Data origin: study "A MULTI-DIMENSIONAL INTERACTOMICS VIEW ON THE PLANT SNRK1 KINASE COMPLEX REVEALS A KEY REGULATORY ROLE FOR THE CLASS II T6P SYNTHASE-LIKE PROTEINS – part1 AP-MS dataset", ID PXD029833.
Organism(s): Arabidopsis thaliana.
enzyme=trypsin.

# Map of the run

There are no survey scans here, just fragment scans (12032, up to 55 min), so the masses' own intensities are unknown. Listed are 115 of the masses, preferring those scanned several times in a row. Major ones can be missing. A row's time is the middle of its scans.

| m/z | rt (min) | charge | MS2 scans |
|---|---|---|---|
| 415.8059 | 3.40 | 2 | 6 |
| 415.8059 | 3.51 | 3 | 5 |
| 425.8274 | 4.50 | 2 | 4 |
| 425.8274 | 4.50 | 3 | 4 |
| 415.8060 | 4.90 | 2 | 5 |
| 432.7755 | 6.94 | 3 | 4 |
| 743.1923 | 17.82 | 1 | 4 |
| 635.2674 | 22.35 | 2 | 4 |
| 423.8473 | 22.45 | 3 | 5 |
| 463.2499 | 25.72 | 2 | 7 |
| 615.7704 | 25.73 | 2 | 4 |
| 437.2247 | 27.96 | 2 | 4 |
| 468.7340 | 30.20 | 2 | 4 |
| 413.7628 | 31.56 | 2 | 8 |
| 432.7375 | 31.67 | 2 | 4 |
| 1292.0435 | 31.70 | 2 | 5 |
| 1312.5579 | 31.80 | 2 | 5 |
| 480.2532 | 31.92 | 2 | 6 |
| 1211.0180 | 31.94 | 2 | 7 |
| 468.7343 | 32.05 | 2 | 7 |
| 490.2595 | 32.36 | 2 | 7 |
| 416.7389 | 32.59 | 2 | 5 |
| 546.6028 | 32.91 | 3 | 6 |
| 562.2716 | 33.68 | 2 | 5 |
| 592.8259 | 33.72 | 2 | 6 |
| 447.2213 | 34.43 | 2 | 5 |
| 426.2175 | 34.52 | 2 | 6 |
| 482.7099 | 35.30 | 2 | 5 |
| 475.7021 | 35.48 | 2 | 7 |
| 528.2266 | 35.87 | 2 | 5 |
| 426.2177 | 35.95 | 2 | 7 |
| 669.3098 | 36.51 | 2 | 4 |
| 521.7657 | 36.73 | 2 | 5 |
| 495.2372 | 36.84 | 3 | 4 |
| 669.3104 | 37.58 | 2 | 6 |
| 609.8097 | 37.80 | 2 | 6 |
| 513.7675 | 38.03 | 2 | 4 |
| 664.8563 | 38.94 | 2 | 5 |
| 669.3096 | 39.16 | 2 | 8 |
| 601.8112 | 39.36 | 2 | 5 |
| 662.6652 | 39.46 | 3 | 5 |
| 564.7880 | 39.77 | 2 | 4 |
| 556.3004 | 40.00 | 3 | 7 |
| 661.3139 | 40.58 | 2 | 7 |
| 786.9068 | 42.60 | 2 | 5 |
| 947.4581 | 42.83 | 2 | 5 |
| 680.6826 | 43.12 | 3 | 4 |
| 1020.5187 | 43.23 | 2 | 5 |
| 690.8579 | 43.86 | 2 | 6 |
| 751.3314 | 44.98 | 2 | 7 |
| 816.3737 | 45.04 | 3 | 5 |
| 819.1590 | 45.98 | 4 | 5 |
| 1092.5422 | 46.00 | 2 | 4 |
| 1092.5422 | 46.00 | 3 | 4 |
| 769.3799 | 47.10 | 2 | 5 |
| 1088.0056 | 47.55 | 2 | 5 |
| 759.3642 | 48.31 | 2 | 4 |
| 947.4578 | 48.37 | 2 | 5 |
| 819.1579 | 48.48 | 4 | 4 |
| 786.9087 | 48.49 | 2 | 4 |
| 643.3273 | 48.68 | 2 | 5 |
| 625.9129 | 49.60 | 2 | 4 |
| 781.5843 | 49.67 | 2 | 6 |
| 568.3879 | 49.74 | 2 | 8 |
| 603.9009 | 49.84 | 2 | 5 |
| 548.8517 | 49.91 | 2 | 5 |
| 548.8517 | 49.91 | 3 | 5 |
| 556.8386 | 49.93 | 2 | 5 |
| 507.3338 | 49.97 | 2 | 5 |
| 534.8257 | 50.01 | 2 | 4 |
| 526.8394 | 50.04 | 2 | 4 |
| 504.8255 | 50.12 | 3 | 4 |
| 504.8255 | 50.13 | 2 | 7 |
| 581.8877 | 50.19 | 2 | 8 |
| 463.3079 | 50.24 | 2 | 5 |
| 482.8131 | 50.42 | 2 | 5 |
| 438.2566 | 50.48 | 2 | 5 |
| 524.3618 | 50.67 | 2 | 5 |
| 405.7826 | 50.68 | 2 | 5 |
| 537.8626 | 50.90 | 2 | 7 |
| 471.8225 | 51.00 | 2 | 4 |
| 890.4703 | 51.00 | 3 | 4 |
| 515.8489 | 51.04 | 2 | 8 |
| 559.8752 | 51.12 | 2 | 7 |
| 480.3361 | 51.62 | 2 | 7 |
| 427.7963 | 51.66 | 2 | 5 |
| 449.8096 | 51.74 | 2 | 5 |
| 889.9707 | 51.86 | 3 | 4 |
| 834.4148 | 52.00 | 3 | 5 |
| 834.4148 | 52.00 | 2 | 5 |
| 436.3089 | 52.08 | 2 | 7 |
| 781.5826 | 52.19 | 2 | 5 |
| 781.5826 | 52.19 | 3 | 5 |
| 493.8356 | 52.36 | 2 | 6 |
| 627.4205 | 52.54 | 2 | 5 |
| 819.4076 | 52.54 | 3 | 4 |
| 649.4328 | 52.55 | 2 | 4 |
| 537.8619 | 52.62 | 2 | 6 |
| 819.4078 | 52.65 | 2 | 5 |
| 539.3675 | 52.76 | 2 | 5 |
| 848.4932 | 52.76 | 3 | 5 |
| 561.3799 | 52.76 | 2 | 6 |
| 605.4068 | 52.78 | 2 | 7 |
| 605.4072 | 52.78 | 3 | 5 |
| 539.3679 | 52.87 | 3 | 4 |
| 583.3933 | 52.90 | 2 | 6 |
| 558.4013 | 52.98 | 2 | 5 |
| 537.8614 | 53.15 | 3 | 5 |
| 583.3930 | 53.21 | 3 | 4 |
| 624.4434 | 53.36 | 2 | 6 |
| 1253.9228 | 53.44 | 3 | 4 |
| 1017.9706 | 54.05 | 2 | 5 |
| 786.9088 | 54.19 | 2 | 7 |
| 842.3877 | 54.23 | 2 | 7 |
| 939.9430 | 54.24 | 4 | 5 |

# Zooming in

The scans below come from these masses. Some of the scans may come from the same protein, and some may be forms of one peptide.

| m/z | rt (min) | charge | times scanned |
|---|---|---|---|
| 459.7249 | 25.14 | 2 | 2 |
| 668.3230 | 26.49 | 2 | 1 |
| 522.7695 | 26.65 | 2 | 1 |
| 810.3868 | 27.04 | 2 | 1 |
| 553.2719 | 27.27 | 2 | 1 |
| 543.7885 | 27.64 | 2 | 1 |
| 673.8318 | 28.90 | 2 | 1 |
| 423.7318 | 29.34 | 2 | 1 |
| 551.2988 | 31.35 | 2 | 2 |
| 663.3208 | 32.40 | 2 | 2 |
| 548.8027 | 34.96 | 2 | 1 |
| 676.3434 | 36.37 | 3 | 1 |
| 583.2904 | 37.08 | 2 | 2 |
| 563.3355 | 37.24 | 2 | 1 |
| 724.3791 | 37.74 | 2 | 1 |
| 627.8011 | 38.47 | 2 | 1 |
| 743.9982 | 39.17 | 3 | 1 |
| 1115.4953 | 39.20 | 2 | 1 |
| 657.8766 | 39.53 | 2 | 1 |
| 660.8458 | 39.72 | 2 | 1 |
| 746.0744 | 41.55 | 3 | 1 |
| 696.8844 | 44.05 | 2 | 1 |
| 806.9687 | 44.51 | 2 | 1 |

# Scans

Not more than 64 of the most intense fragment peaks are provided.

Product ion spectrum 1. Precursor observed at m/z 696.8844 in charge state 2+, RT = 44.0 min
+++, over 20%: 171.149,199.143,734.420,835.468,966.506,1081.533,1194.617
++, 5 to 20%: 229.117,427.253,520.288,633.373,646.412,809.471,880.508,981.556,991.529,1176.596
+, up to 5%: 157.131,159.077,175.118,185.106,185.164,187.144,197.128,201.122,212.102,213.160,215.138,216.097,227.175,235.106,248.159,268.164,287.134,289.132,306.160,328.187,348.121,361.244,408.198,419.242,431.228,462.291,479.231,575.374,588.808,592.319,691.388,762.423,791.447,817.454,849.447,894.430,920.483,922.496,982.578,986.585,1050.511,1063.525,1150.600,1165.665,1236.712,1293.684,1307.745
Sequences that fit: {"VVLDMTTLTIMR": "99%"}
Protein: 26S proteasome regulatory subunit S10B homolog B (RPT4B, Q9MAK9) (or a close relative)
Peak annotations: a2 at 171.149, y1 at 175.118, VL-CO internal at 185.164, TL-CO internal at 187.144, TL-H2O internal at 197.128, b2 at 199.143, LD-CO internal at 201.122, VL internal at 213.160, TL internal at 215.138, LD internal at 229.117, y2-NH3 at 289.132, y2 at 306.160, VLD internal at 328.187, DMT internal at 348.121, y3 at 419.242, b4 at 427.253, y4 at 520.288, y10-H2O 2+ at 588.808, y5 at 633.373, y6 at 734.420, y7-H2O at 817.454, y7 at 835.468, y8 at 966.506, y9-H2O at 1063.525, y9 at 1081.533, y10-H2O at 1176.596, y10 at 1194.617, y11 at 1293.684

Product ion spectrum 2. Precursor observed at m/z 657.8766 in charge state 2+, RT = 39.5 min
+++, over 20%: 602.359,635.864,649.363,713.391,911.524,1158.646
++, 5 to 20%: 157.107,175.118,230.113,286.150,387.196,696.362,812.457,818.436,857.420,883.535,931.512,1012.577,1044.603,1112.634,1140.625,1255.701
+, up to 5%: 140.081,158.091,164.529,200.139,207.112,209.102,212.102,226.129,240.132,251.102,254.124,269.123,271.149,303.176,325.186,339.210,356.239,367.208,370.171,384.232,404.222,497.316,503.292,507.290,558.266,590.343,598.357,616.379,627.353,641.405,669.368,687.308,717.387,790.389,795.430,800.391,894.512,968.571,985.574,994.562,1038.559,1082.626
Sequences that fit: {"RQVIESNIVTR": "90%"}
Protein: hypothetical protein (AT9943_LOCUS20459, A0A7G2FBC9)
Peak annotations: y1-H2O at 157.107, y1-NH3 at 158.091, y1 at 175.118, a3 at 356.239, b3-NH3 at 367.208, b3 at 384.232, b4 at 497.316, y9-NH3 2+ at 507.290, y5 at 602.359, prec-NH3 2+ at 649.363, b6-NH3 at 696.362, b6 at 713.391, y7 at 818.436, y8 at 931.512, y9-H2O at 1012.577, a10 at 1112.634, b10 at 1140.625, y10 at 1158.646

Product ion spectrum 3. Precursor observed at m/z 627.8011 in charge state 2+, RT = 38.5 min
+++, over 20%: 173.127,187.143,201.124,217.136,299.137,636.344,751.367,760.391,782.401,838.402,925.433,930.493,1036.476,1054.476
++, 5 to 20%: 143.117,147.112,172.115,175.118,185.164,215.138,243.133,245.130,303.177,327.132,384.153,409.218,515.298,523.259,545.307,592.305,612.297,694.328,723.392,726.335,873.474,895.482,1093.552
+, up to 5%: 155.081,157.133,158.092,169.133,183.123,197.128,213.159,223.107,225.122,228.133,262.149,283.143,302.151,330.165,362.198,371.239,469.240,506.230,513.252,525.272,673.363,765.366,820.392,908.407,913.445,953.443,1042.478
Sequences that fit: {"SLESSDLNFSR": "99%"}
Protein: a variant or close relative of ARM repeat superfamily protein (At5g36230, A0A1P8BB34)
Peak annotations: y1-NH3 at 158.092, a2 at 173.127, y1 at 175.118, b2 at 201.124, LE-CO internal at 215.138, LE-H2O internal at 225.122, LN internal at 228.133, LE internal at 243.133, y2 at 262.149, b3 at 330.165, y3 at 409.218, y4-NH3 at 506.230, y4 at 523.259, y5 at 636.344, y6 at 751.367, y7-H2O at 820.392, y7 at 838.402, y8-NH3 at 908.407, y8 at 925.433, y9 at 1054.476

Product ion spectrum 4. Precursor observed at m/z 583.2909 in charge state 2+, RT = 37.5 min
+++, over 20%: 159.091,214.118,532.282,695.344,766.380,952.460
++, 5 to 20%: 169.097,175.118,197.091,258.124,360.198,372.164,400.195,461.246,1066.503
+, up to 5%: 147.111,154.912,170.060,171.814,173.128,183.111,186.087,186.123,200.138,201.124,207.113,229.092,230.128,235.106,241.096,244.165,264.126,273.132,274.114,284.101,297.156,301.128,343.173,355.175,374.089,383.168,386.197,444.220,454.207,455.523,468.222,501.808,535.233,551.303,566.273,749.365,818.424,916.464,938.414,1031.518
Sequences that fit: {"VNWAYATGQR": "99%"}
Protein: Oligouridylate-binding protein 1C (UBP1C, Q9LJH8) (or a close relative)
Peak annotations: Imm-W at 159.091, y1 at 175.118, GQ internal at 186.087, a2 at 186.123, b2-NH3 at 197.091, AY-CO internal at 207.113, b2 at 214.118, WA-CO internal at 230.128, AY internal at 235.106, WA internal at 258.124, NW-CO internal at 273.132, NW internal at 301.128, y3-NH3 at 343.173, y3 at 360.198, NWA internal at 372.164, b3-NH3 at 383.168, b3 at 400.195, y4-NH3 at 444.220, b4-NH3 at 454.207, y4 at 461.246, y8-NH3 2+ at 468.222, y5 at 532.282, y6 at 695.344, y7 at 766.380, y8 at 952.460, y9 at 1066.503

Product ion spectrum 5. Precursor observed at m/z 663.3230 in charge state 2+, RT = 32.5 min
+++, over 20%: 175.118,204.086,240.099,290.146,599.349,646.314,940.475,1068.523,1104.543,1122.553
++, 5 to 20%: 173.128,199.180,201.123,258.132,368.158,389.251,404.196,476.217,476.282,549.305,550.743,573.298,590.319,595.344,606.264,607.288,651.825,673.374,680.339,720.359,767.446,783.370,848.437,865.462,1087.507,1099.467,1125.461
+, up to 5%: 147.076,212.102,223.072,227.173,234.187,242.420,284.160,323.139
Sequences that fit: {"LLSDNHGLADDR": "98%"}
Protein: Protein FLX-like 3 (FLXL3, Q9C717)
Peak annotations: y1 at 175.118, a2 at 199.180, b2 at 227.173, y2 at 290.146, y4 at 476.217, y6 at 646.314, b6 at 680.339, y7 at 783.370, y10 at 1099.467

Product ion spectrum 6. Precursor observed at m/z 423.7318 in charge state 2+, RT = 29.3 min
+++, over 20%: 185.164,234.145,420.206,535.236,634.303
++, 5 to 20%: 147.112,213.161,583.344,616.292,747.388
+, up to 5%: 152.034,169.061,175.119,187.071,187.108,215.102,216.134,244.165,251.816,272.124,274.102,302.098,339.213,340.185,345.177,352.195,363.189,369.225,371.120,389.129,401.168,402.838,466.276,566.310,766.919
Sequences that fit: {"VIVDGESK": "99%"}
Protein: SNF1-related protein kinase regulatory subunit beta-1 (KINB1, Q84VQ1)
Peak annotations: y1 at 147.112, GE-H2O internal at 169.061, a2 at 185.164, GE internal at 187.071, VD-CO internal at 187.108, b2 at 213.161, VD internal at 215.102, y2-H2O at 216.134, y2 at 234.145, VDG internal at 272.124, GES internal at 274.102, DGE internal at 302.098, y3-H2O at 345.177, y3 at 363.189, DGES internal at 389.129, VDGE internal at 401.168, y4 at 420.206, y5 at 535.236, y6-H2O at 616.292, y6 at 634.303, y7 at 747.388

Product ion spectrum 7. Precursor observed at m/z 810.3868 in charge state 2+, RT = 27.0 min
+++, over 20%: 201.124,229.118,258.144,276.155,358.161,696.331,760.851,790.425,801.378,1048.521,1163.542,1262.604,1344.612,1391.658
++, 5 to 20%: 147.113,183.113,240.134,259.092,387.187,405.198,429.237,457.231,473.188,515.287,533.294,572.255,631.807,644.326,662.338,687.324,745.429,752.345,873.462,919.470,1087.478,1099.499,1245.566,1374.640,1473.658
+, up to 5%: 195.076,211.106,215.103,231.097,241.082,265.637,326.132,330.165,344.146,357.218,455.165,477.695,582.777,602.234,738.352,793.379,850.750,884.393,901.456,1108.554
Sequences that fit: {"VEEVDEEKEKEEK": "99%"}
Protein: Heat shock protein 90-2 (HSP90-2, P55737) (or a close relative)
Peak annotations: y1 at 147.113, a2 at 201.124, b2-H2O at 211.106, VD internal at 215.103, b2 at 229.118, EE-CO internal at 231.097, EE-H2O internal at 241.082, y2-H2O at 258.144, EE internal at 259.092, y2 at 276.155, EVD-H2O internal at 326.132, a3 at 330.165, EVD internal at 344.146, b3 at 358.161, y3-H2O at 387.187, y3 at 405.198, a4 at 429.237, b4 at 457.231, EEVD internal at 473.188, y4-H2O at 515.287, y4 at 533.294, b5 at 572.255, y10 2+ at 631.807, y5-H2O at 644.326, y5 at 662.338, y11-H2O 2+ at 687.324, y11 2+ at 696.331, y12-NH3 2+ at 752.345, y12 2+ at 760.851, y6 at 790.425, prec-H2O 2+ at 801.378, y7-H2O at 901.456, y7 at 919.470, y8 at 1048.521, b9 at 1087.478, y9 at 1163.542, y10 at 1262.604, b11 at 1344.612, y11-NH3 at 1374.640, y11 at 1391.658, b12 at 1473.658

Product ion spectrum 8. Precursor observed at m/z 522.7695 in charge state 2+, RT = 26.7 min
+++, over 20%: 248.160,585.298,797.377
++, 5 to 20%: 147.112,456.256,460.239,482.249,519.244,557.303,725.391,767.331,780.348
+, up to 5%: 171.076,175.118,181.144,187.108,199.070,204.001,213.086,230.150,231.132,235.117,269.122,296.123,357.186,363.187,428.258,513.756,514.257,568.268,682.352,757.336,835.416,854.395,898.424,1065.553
Sequences that fit: {"REAVEPDTK": "99%"}
Protein: Histone deacetylase 19 (HDA19, O22446)
Peak annotations: y1 at 147.112, PD internal at 213.086, y2-H2O at 230.150, y2-NH3 at 231.132, y2 at 248.160, b2-NH3 at 269.122, b3 at 357.186, y3 at 363.187, a4 at 428.258, b4 at 456.256, y4 at 460.239, prec-NH3 2+ at 514.257, a5 at 557.303, b5-NH3 at 568.268, b5 at 585.298, b6 at 682.352, b7-NH3 at 780.348, b7 at 797.377, b8 at 898.424

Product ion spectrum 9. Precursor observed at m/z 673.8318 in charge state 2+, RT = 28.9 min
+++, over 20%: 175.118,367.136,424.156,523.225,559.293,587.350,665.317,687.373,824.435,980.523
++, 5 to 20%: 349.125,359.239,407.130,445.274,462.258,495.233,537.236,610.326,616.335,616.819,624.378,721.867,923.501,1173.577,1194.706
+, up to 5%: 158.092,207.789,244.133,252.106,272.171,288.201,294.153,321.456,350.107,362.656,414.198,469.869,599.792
Sequences that fit: {"DNHGVHAQEALR": "99%"}
Protein: Large ribosomal subunit protein uL16x (RPL10C, Q93W22)
Peak annotations: y1-NH3 at 158.092, y1 at 175.118, NH internal at 252.106, y2 at 288.201, HGV internal at 294.153, b3-H2O at 349.125, b3-NH3 at 350.107, y3 at 359.239, b3 at 367.136, b4-NH3 at 407.130, b4 at 424.156, y8 2+ at 462.258, b5 at 523.225, y10 2+ at 559.293, y5 at 616.335, prec-NH3 2+ at 665.317, y6 at 687.373, y7 at 824.435, y8 at 923.501, y9 at 980.523

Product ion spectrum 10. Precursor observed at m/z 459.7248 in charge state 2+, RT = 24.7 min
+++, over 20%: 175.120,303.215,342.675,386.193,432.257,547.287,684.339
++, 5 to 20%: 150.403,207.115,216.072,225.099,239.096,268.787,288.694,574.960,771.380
Sequences that fit: {"FSHDEKR": "99%"}
Protein: hypothetical protein (AT9943_LOCUS12938, A0A7G2EVA7)
Peak annotations: y1 at 175.120, a2 at 207.115, SH internal at 225.099, y2 at 303.215, y5 2+ at 342.675, y6 2+ at 386.193, y3 at 432.257, y4 at 547.287, y5 at 684.339, y6 at 771.380

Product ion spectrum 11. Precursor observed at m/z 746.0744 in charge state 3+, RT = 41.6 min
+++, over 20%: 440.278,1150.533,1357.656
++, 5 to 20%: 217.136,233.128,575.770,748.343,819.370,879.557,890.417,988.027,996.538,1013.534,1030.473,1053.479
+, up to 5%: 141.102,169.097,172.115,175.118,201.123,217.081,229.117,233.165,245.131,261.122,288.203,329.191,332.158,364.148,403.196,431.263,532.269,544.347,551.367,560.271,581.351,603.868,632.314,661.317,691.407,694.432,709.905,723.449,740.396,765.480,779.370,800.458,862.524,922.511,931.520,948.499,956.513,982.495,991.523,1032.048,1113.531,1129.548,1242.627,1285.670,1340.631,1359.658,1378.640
Sequences that fit: {"MIMATNRPDVLDPALLRPGR": "90%"}
Protein: 26S proteasome regulatory subunit S10B homolog B (RPT4B, Q9MAK9) (or a close relative)
Peak annotations: PA-CO internal at 141.102, PA internal at 169.097, y1 at 175.118, LD-CO internal at 201.123, a2 at 217.136, LD internal at 229.117, b2 at 245.131, y3 at 329.191, y8 2+ at 440.278, PALLR internal at 551.367, y5-NH3 at 581.351, y11 2+ at 603.868, y6-NH3 at 694.432, y13 2+ at 709.905, prec-NH3 3+ at 740.396, y7-NH3 at 765.480, y8-NH3 at 862.524, y8 at 879.557, y17-NH3 2+ at 922.511, y18-NH3 2+ at 988.027, y18 2+ at 996.538, b9 at 1030.473, b10 at 1129.548, b11 at 1242.627, b12-NH3 at 1340.631, b12 at 1357.656

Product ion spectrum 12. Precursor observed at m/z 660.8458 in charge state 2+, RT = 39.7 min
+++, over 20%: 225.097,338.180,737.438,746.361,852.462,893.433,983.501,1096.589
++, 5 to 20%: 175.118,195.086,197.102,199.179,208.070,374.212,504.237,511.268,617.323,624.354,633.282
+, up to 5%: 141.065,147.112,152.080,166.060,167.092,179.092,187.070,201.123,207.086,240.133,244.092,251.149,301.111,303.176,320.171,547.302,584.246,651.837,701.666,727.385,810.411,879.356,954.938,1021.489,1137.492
Sequences that fit: {"SHLMDLLHAQR": "99%"}
Protein: DEAD-box ATP-dependent RNA helicase 52 (RH52, Q9M2F9) (or a close relative)
Peak annotations: y1 at 175.118, a2 at 197.102, b2-H2O at 207.086, b2 at 225.097, HL internal at 251.149, y2 at 303.176, b3-H2O at 320.171, b3 at 338.180, y3 at 374.212, y4 at 511.268, b5 at 584.246, y10 2+ at 617.323, y5 at 624.354, prec-H2O 2+ at 651.837, y6 at 737.438, b7 at 810.411, y7 at 852.462, y8 at 983.501, y9 at 1096.589

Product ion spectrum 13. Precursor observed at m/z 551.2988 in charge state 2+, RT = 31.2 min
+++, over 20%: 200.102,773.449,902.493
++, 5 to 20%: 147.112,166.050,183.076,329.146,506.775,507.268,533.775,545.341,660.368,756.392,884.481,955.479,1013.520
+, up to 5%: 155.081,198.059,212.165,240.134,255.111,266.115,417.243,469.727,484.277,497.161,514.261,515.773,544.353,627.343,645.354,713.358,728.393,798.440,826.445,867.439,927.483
Sequences that fit: {"AQELDRLEK": "99%"}
Protein: No apical meristem-associated C-terminal domain-containing protein (C24_LOCUS7555, A0A5S9WXN7)
Peak annotations: y1 at 147.112, b2-NH3 at 183.076, b2 at 200.102, b3 at 329.146, b8-NH3 2+ at 469.727, y8-H2O 2+ at 506.775, y8-NH3 2+ at 507.268, ELDR internal at 514.261, y8 2+ at 515.773, y4 at 545.341, y5 at 660.368, b6 at 713.358, y6 at 773.449, a7 at 798.440, b7 at 826.445, y7-H2O at 884.481, y7 at 902.493, a8 at 927.483, b8 at 955.479, y8-NH3 at 1013.520

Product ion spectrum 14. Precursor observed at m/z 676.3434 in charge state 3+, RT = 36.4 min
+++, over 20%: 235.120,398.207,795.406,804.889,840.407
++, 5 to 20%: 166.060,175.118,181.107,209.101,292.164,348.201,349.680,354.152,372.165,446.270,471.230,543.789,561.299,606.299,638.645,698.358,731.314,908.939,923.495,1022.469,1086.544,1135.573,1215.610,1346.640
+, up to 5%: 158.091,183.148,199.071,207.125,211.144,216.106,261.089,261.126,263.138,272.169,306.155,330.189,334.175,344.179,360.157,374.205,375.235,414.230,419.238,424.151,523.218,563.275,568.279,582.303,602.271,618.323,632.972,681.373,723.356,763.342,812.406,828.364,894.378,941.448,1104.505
Sequences that fit: {"LPHAYVMEYKPHDASLR": "99%"}
Protein: Eukaryotic translation initiation factor NCBP (NCBP, Q9FK59)
Peak annotations: y1-NH3 at 158.091, y1 at 175.118, HA-CO internal at 181.107, a2 at 183.148, HA internal at 209.101, b2 at 211.144, ME internal at 261.089, YV internal at 263.138, YK internal at 292.164, PHA internal at 306.155, b3-H2O at 330.189, AYV internal at 334.175, b3 at 348.201, y6 2+ at 349.680, VME internal at 360.157, HAY internal at 372.165, y3 at 375.235, y7 2+ at 398.207, b4 at 419.238, MEY internal at 424.151, y4 at 446.270, b8 2+ at 471.230, YVME internal at 523.218, y9 2+ at 543.789, y5 at 561.299, b5 at 582.303, y15 3+ at 606.299, y16 3+ at 638.645, b6 at 681.373, y6 at 698.358, y12 2+ at 723.356, y7 at 795.406, y13 2+ at 804.889, b7 at 812.406, y14 2+ at 840.407, y15 2+ at 908.939, y8 at 923.495, b8 at 941.448, y9 at 1086.544, b9 at 1104.505, y10 at 1215.610, y11 at 1346.640

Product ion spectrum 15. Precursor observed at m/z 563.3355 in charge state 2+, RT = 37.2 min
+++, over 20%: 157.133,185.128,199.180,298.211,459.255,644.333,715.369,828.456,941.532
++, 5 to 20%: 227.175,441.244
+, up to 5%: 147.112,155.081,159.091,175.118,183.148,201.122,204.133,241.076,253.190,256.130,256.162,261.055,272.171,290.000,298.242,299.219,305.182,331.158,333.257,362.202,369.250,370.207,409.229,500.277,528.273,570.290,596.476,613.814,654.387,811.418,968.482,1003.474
Sequences that fit: {"AILIAGQPGTGK": "99%"}
Protein: RuvB-like helicase (AN1_LOCUS27104, A0A654GEZ2)
Peak annotations: y1 at 147.112, PG internal at 155.081, a2 at 157.133, b2 at 185.128, IL-CO internal at 199.180, y2 at 204.133, IL internal at 227.175, PGT internal at 256.130, b3 at 298.211, y3 at 305.182, y4 at 362.202, IAGQ internal at 370.207, y5-H2O at 441.244, y5 at 459.255, y6-NH3 at 570.290, y7 at 644.333, y8 at 715.369, y9-NH3 at 811.418, y9 at 828.456, y10 at 941.532

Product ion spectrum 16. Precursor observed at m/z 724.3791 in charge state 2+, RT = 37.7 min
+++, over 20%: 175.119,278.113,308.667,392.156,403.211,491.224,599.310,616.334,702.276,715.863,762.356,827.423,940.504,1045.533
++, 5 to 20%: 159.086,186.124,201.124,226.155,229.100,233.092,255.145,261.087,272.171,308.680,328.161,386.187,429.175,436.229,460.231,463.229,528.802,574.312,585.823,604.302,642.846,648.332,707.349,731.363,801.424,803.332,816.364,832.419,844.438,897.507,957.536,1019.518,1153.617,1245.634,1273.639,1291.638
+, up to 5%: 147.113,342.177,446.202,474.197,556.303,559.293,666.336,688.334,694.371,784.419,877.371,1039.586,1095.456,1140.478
Sequences that fit: {"YNNVLLDGRPMR": "99%"}
Protein: THO complex subunit 4D (ALY4, Q6NQ72)
Peak annotations: y1 at 175.119, PM internal at 229.100, b2-NH3 at 261.087, b2 at 278.113, NNV internal at 328.161, y3-NH3 at 386.187, b3 at 392.156, y3 at 403.211, a4 at 463.229, b4-NH3 at 474.197, b4 at 491.224, y9 2+ at 528.802, y10 2+ at 585.823, y5-NH3 at 599.310, b5 at 604.302, y5 at 616.334, y11 2+ at 642.846, prec-NH3 2+ at 715.863, y6 at 731.363, y7-NH3 at 827.423, b7 at 832.419, y7 at 844.438, y8-NH3 at 940.504, y8 at 957.536, b9 at 1045.533, y10-NH3 at 1153.617, a11 at 1245.634, b11 at 1273.639

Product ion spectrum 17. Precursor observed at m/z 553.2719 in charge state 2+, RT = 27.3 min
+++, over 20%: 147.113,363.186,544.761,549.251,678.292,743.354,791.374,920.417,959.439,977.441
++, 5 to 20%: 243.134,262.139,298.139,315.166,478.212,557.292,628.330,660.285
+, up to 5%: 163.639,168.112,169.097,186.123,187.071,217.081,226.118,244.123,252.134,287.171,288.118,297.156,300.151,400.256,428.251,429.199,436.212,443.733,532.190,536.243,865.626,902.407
Sequences that fit: {"KGELEADTDK": "99%"}
Protein: Uncharacterized protein (AN1_LOCUS16360, A0A654FJB8)
Peak annotations: y1 at 147.113, b2-H2O at 168.112, b2-NH3 at 169.097, b2 at 186.123, GE internal at 187.071, DT internal at 217.081, EL internal at 243.134, y2 at 262.139, a3 at 287.171, ADT internal at 288.118, b3-H2O at 297.156, b3-NH3 at 298.139, b3 at 315.166, y3 at 363.186, a4 at 400.256, b4 at 428.251, GELE internal at 429.199, y4 at 478.212, prec-NH3 2+ at 544.761, y5 at 549.251, b5 at 557.292, b6 at 628.330, y6-H2O at 660.285, y6 at 678.292, b7 at 743.354, y7 at 791.374, y8-H2O at 902.407, y8 at 920.417, b9 at 959.439, y9 at 977.441

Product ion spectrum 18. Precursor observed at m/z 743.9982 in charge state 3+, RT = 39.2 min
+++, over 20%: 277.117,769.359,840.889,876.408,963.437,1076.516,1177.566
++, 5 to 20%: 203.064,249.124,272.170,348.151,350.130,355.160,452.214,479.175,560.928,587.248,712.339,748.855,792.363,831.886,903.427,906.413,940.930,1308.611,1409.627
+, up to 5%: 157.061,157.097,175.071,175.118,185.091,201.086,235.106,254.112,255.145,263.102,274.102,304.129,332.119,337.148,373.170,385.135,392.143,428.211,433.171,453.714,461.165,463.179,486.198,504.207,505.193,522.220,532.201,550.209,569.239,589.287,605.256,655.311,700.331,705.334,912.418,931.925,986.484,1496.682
Sequences that fit: {"SDFEAPSSTMTIGHGGGYYPR": "99%"}
Protein: Nuclear speckle RNA-binding protein A (NSRA, A1A6K6)
Peak annotations: PS-CO internal at 157.097, a2 at 175.071, y1 at 175.118, PS internal at 185.091, EA internal at 201.086, b2 at 203.064, DF-CO internal at 235.106, FE-CO internal at 249.124, y2-NH3 at 255.145, DF internal at 263.102, y2 at 272.170, FE internal at 277.117, b3-H2O at 332.119, FEA internal at 348.151, b3 at 350.130, PSST internal at 373.170, DFE internal at 392.143, y8 2+ at 453.714, b4-H2O at 461.165, DFEA internal at 463.179, b4 at 479.175, PSSTM internal at 504.207, a5 at 522.220, b5-H2O at 532.201, b5 at 550.209, y11 2+ at 589.287, PSSTMT internal at 605.256, y5 at 655.311, y13 2+ at 705.334, y6 at 712.339, y14 2+ at 748.855, y7 at 769.359, y15 2+ at 792.363, y16-H2O 2+ at 831.886, y16 2+ at 840.889, y17 2+ at 876.408, y8 at 906.413, y18-H2O 2+ at 931.925, y18 2+ at 940.930, y9 at 963.437, y10 at 1076.516, y11 at 1177.566, y12 at 1308.611, y14 at 1496.682

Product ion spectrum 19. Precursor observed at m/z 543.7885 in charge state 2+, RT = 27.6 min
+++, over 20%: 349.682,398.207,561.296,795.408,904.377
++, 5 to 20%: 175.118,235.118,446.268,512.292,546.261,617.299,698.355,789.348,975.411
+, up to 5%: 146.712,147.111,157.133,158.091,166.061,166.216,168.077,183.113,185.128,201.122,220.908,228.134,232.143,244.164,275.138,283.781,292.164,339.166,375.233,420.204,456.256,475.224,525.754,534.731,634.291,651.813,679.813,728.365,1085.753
Relative to scan 14, this peptide measures about 940.45 Da lighter. Shared peaks include that scan's y1, y3, y4, y5, y6, y6 2+, y7 and y7 2+.
Sequences that fit: {"YKPHDASLR": "99%"}
Protein: Eukaryotic translation initiation factor NCBP (NCBP, Q9FK59)
Peak annotations: y1-NH3 at 158.091, y1 at 175.118, SL-H2O internal at 183.113, SL internal at 201.122, PH internal at 235.118, b2-NH3 at 275.138, b2 at 292.164, y6 2+ at 349.682, y3 at 375.233, y7 2+ at 398.207, y4 at 446.268, y5 at 561.296, y6 at 698.355, y7 at 795.408

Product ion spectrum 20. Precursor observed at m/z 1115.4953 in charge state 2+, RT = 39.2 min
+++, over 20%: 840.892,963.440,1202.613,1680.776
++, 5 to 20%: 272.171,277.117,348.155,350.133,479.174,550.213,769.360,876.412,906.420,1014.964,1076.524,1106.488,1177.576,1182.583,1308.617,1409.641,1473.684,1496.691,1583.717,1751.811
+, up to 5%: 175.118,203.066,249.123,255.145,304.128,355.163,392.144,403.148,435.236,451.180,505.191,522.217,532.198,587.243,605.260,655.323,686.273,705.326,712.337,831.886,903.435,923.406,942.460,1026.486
Same neutral mass as scan 18, at another charge and at about the same time. Recurring here: that scan's y9, y10, y11, y12, y13 2+, y14, y16 2+ and y17 2+.
Sequences that fit: {"SDFEAPSSTMTIGHGGGYYPR": "99%"}
Protein: Nuclear speckle RNA-binding protein A (NSRA, A1A6K6)
Peak annotations: y1 at 175.118, b2 at 203.066, FE-CO internal at 249.123, y2-NH3 at 255.145, y2 at 272.171, FE internal at 277.117, FEA internal at 348.155, b3 at 350.133, DFE internal at 392.144, y3 at 435.236, a4 at 451.180, b4 at 479.174, a5 at 522.217, b5-H2O at 532.198, b5 at 550.213, PSSTMT internal at 605.260, y5 at 655.323, y13 2+ at 705.326, y6 at 712.337, y7 at 769.360, y16-H2O 2+ at 831.886, y16 2+ at 840.892, y17 2+ at 876.412, y8 at 906.420, y9 at 963.440, y10 at 1076.524, prec-H2O 2+ at 1106.488, y11 at 1177.576, y12 at 1308.617, y13 at 1409.641, y14 at 1496.691, y15 at 1583.717, y16 at 1680.776, y17 at 1751.811

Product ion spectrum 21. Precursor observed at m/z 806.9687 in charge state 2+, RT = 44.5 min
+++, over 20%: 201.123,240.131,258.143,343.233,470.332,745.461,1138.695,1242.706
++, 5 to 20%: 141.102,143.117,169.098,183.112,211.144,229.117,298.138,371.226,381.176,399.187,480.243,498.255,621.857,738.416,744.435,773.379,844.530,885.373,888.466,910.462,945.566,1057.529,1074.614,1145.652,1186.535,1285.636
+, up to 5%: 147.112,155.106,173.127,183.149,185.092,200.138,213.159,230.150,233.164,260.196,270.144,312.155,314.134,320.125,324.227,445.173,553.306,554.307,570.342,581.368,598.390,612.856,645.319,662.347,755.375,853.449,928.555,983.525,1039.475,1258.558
Sequences that fit: {"LSGLPAETVFQPLLK": "99%"}
Protein: a variant or close relative of ARM repeat superfamily protein (At5g36230, A0A1P8BB34)
Peak annotations: PA-CO internal at 141.102, y1 at 147.112, PA internal at 169.098, a2 at 173.127, b2-H2O at 183.112, LP-CO internal at 183.149, b2 at 201.123, LP internal at 211.144, a3 at 230.150, b3-H2O at 240.131, b3 at 258.143, y2 at 260.196, PAE internal at 298.138, PLL internal at 324.227, a4 at 343.233, b4 at 371.226, PAET internal at 399.187, y4 at 470.332, PAETV internal at 498.255, y5-NH3 at 581.368, y5 at 598.390, y11-H2O 2+ at 612.856, y11 2+ at 621.857, PAETVF internal at 645.319, y6 at 745.461, y7 at 844.530, y8-NH3 at 928.555, y8 at 945.566, y9 at 1074.614, y10 at 1145.652, y11 at 1242.706

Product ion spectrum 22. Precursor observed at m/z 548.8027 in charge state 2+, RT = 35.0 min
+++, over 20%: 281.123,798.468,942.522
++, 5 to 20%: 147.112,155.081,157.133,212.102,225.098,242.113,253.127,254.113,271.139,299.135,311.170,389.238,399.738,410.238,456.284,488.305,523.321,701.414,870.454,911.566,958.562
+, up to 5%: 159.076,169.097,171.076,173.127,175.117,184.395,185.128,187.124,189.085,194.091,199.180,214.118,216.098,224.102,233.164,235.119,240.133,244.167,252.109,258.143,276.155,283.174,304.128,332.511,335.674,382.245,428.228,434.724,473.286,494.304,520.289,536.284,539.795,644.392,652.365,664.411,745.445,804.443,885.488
Sequences that fit: {"GPGSPGGVVLEK": "99%"}
Protein: Protein IQ-DOMAIN 14 (IQD14, Q8LPG9)
Peak annotations: y1 at 147.112, b2 at 155.081, b3-H2O at 194.091, b3 at 212.102, GGV internal at 214.118, PGS-H2O internal at 224.102, PGS internal at 242.113, y2-H2O at 258.143, a4 at 271.139, y2 at 276.155, b4-H2O at 281.123, b4 at 299.135, PGGV internal at 311.170, y3 at 389.238, y8 2+ at 399.738, PGGVV internal at 410.238, y4 at 488.305, y11 2+ at 520.289, PGGVVL internal at 523.321, prec-H2O 2+ at 539.795, y6 at 644.392, y7 at 701.414, y8 at 798.468, y10 at 942.522

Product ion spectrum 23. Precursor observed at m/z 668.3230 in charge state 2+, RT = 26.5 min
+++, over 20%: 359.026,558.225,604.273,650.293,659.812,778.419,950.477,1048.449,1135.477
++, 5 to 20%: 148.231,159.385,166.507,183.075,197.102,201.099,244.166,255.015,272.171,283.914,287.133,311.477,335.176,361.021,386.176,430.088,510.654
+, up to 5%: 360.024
Sequences that fit: {"GRGDGDASYGRPK": "90%"}
Protein: hypothetical protein (AT9943_LOCUS12938, A0A7G2EVA7)
Peak annotations: b2-NH3 at 197.102, y2 at 244.166, b4 at 386.176, b6 at 558.225, prec-NH3 2+ at 659.812, y7 at 778.419, y9 at 950.477, y10-NH3 at 1048.449

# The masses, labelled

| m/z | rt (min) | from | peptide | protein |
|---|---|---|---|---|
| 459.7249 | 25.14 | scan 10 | FSHDEKR | hypothetical protein (A0A7G2EVA7) |
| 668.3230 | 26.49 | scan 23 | GRGDGDASYGRPK | hypothetical protein (A0A7G2EVA7) |
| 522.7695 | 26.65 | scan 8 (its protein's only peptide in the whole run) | REAVEPDTK | HDA19 (rests on one peptide) |
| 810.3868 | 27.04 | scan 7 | VEEVDEEKEKEEK | HSP90-2 (or a close relative) |
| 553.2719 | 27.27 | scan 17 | KGELEADTDK | Uncharacterized protein (A0A654FJB8) |
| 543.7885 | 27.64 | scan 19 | YKPHDASLR | NCBP |
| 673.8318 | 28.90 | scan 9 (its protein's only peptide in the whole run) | DNHGVHAQEALR | RPL10C (rests on one peptide) |
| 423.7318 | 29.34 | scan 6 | VIVDGESK | KINB1 |
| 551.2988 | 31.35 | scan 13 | AQELDRLEK | No apical meristem-associated C-terminal domain-containing protein (A0A5S9WXN7) |
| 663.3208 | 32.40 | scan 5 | LLSDNHGLADDR | FLXL3 |
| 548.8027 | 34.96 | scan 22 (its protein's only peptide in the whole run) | GPGSPGGVVLEK | IQD14 (rests on one peptide) |
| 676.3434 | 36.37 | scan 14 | LPHAYVMEYKPHDASLR | NCBP |
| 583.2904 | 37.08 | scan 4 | VNWAYATGQR | UBP1C (or a close relative) |
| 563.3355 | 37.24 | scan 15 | AILIAGQPGTGK | RuvB-like helicase (A0A654GEZ2) |
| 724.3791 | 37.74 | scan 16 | YNNVLLDGRPMR | ALY4 |
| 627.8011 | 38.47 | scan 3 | SLESSDLNFSR | a variant or close relative of ARM repeat superfamily protein (A0A1P8BB34) |
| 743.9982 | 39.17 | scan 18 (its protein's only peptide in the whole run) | SDFEAPSSTMTIGHGGGYYPR | NSRA (rests on one peptide) |
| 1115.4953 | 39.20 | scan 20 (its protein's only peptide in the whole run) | SDFEAPSSTMTIGHGGGYYPR | NSRA (rests on one peptide) |
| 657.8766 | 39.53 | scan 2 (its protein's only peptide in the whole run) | RQVIESNIVTR | hypothetical protein (A0A7G2FBC9) (rests on one peptide) |
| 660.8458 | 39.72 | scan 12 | SHLMDLLHAQR | RH52 (or a close relative) |
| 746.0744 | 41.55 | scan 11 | MIMATNRPDVLDPALLRPGR | RPT4B (or a close relative) |
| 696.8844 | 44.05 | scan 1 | VVLDMTTLTIMR | RPT4B (or a close relative) |
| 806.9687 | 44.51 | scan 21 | LSGLPAETVFQPLLK | a variant or close relative of ARM repeat superfamily protein (A0A1P8BB34) |

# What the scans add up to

- Scans 1 and 11: 2 peptides of 26S proteasome regulatory subunit S10B homolog B (RPT4B, Q9MAK9). These scans cover residues 104-115 and 281-300 of its 399 residues. Each could also come from a close relative.
- Scans 3 and 21: 2 peptides of ARM repeat superfamily protein (At5g36230, A0A1P8BB34) or of its close relatives.
- Scans 10 and 23: 2 peptides of hypothetical protein (AT9943_LOCUS12938, A0A7G2EVA7). These scans cover residues 152-158 and 254-266 of its 350 residues.
- Scans 14 and 19: 2 peptides of Eukaryotic translation initiation factor NCBP (NCBP, Q9FK59). These scans cover residues 193-209 of its 221 residues.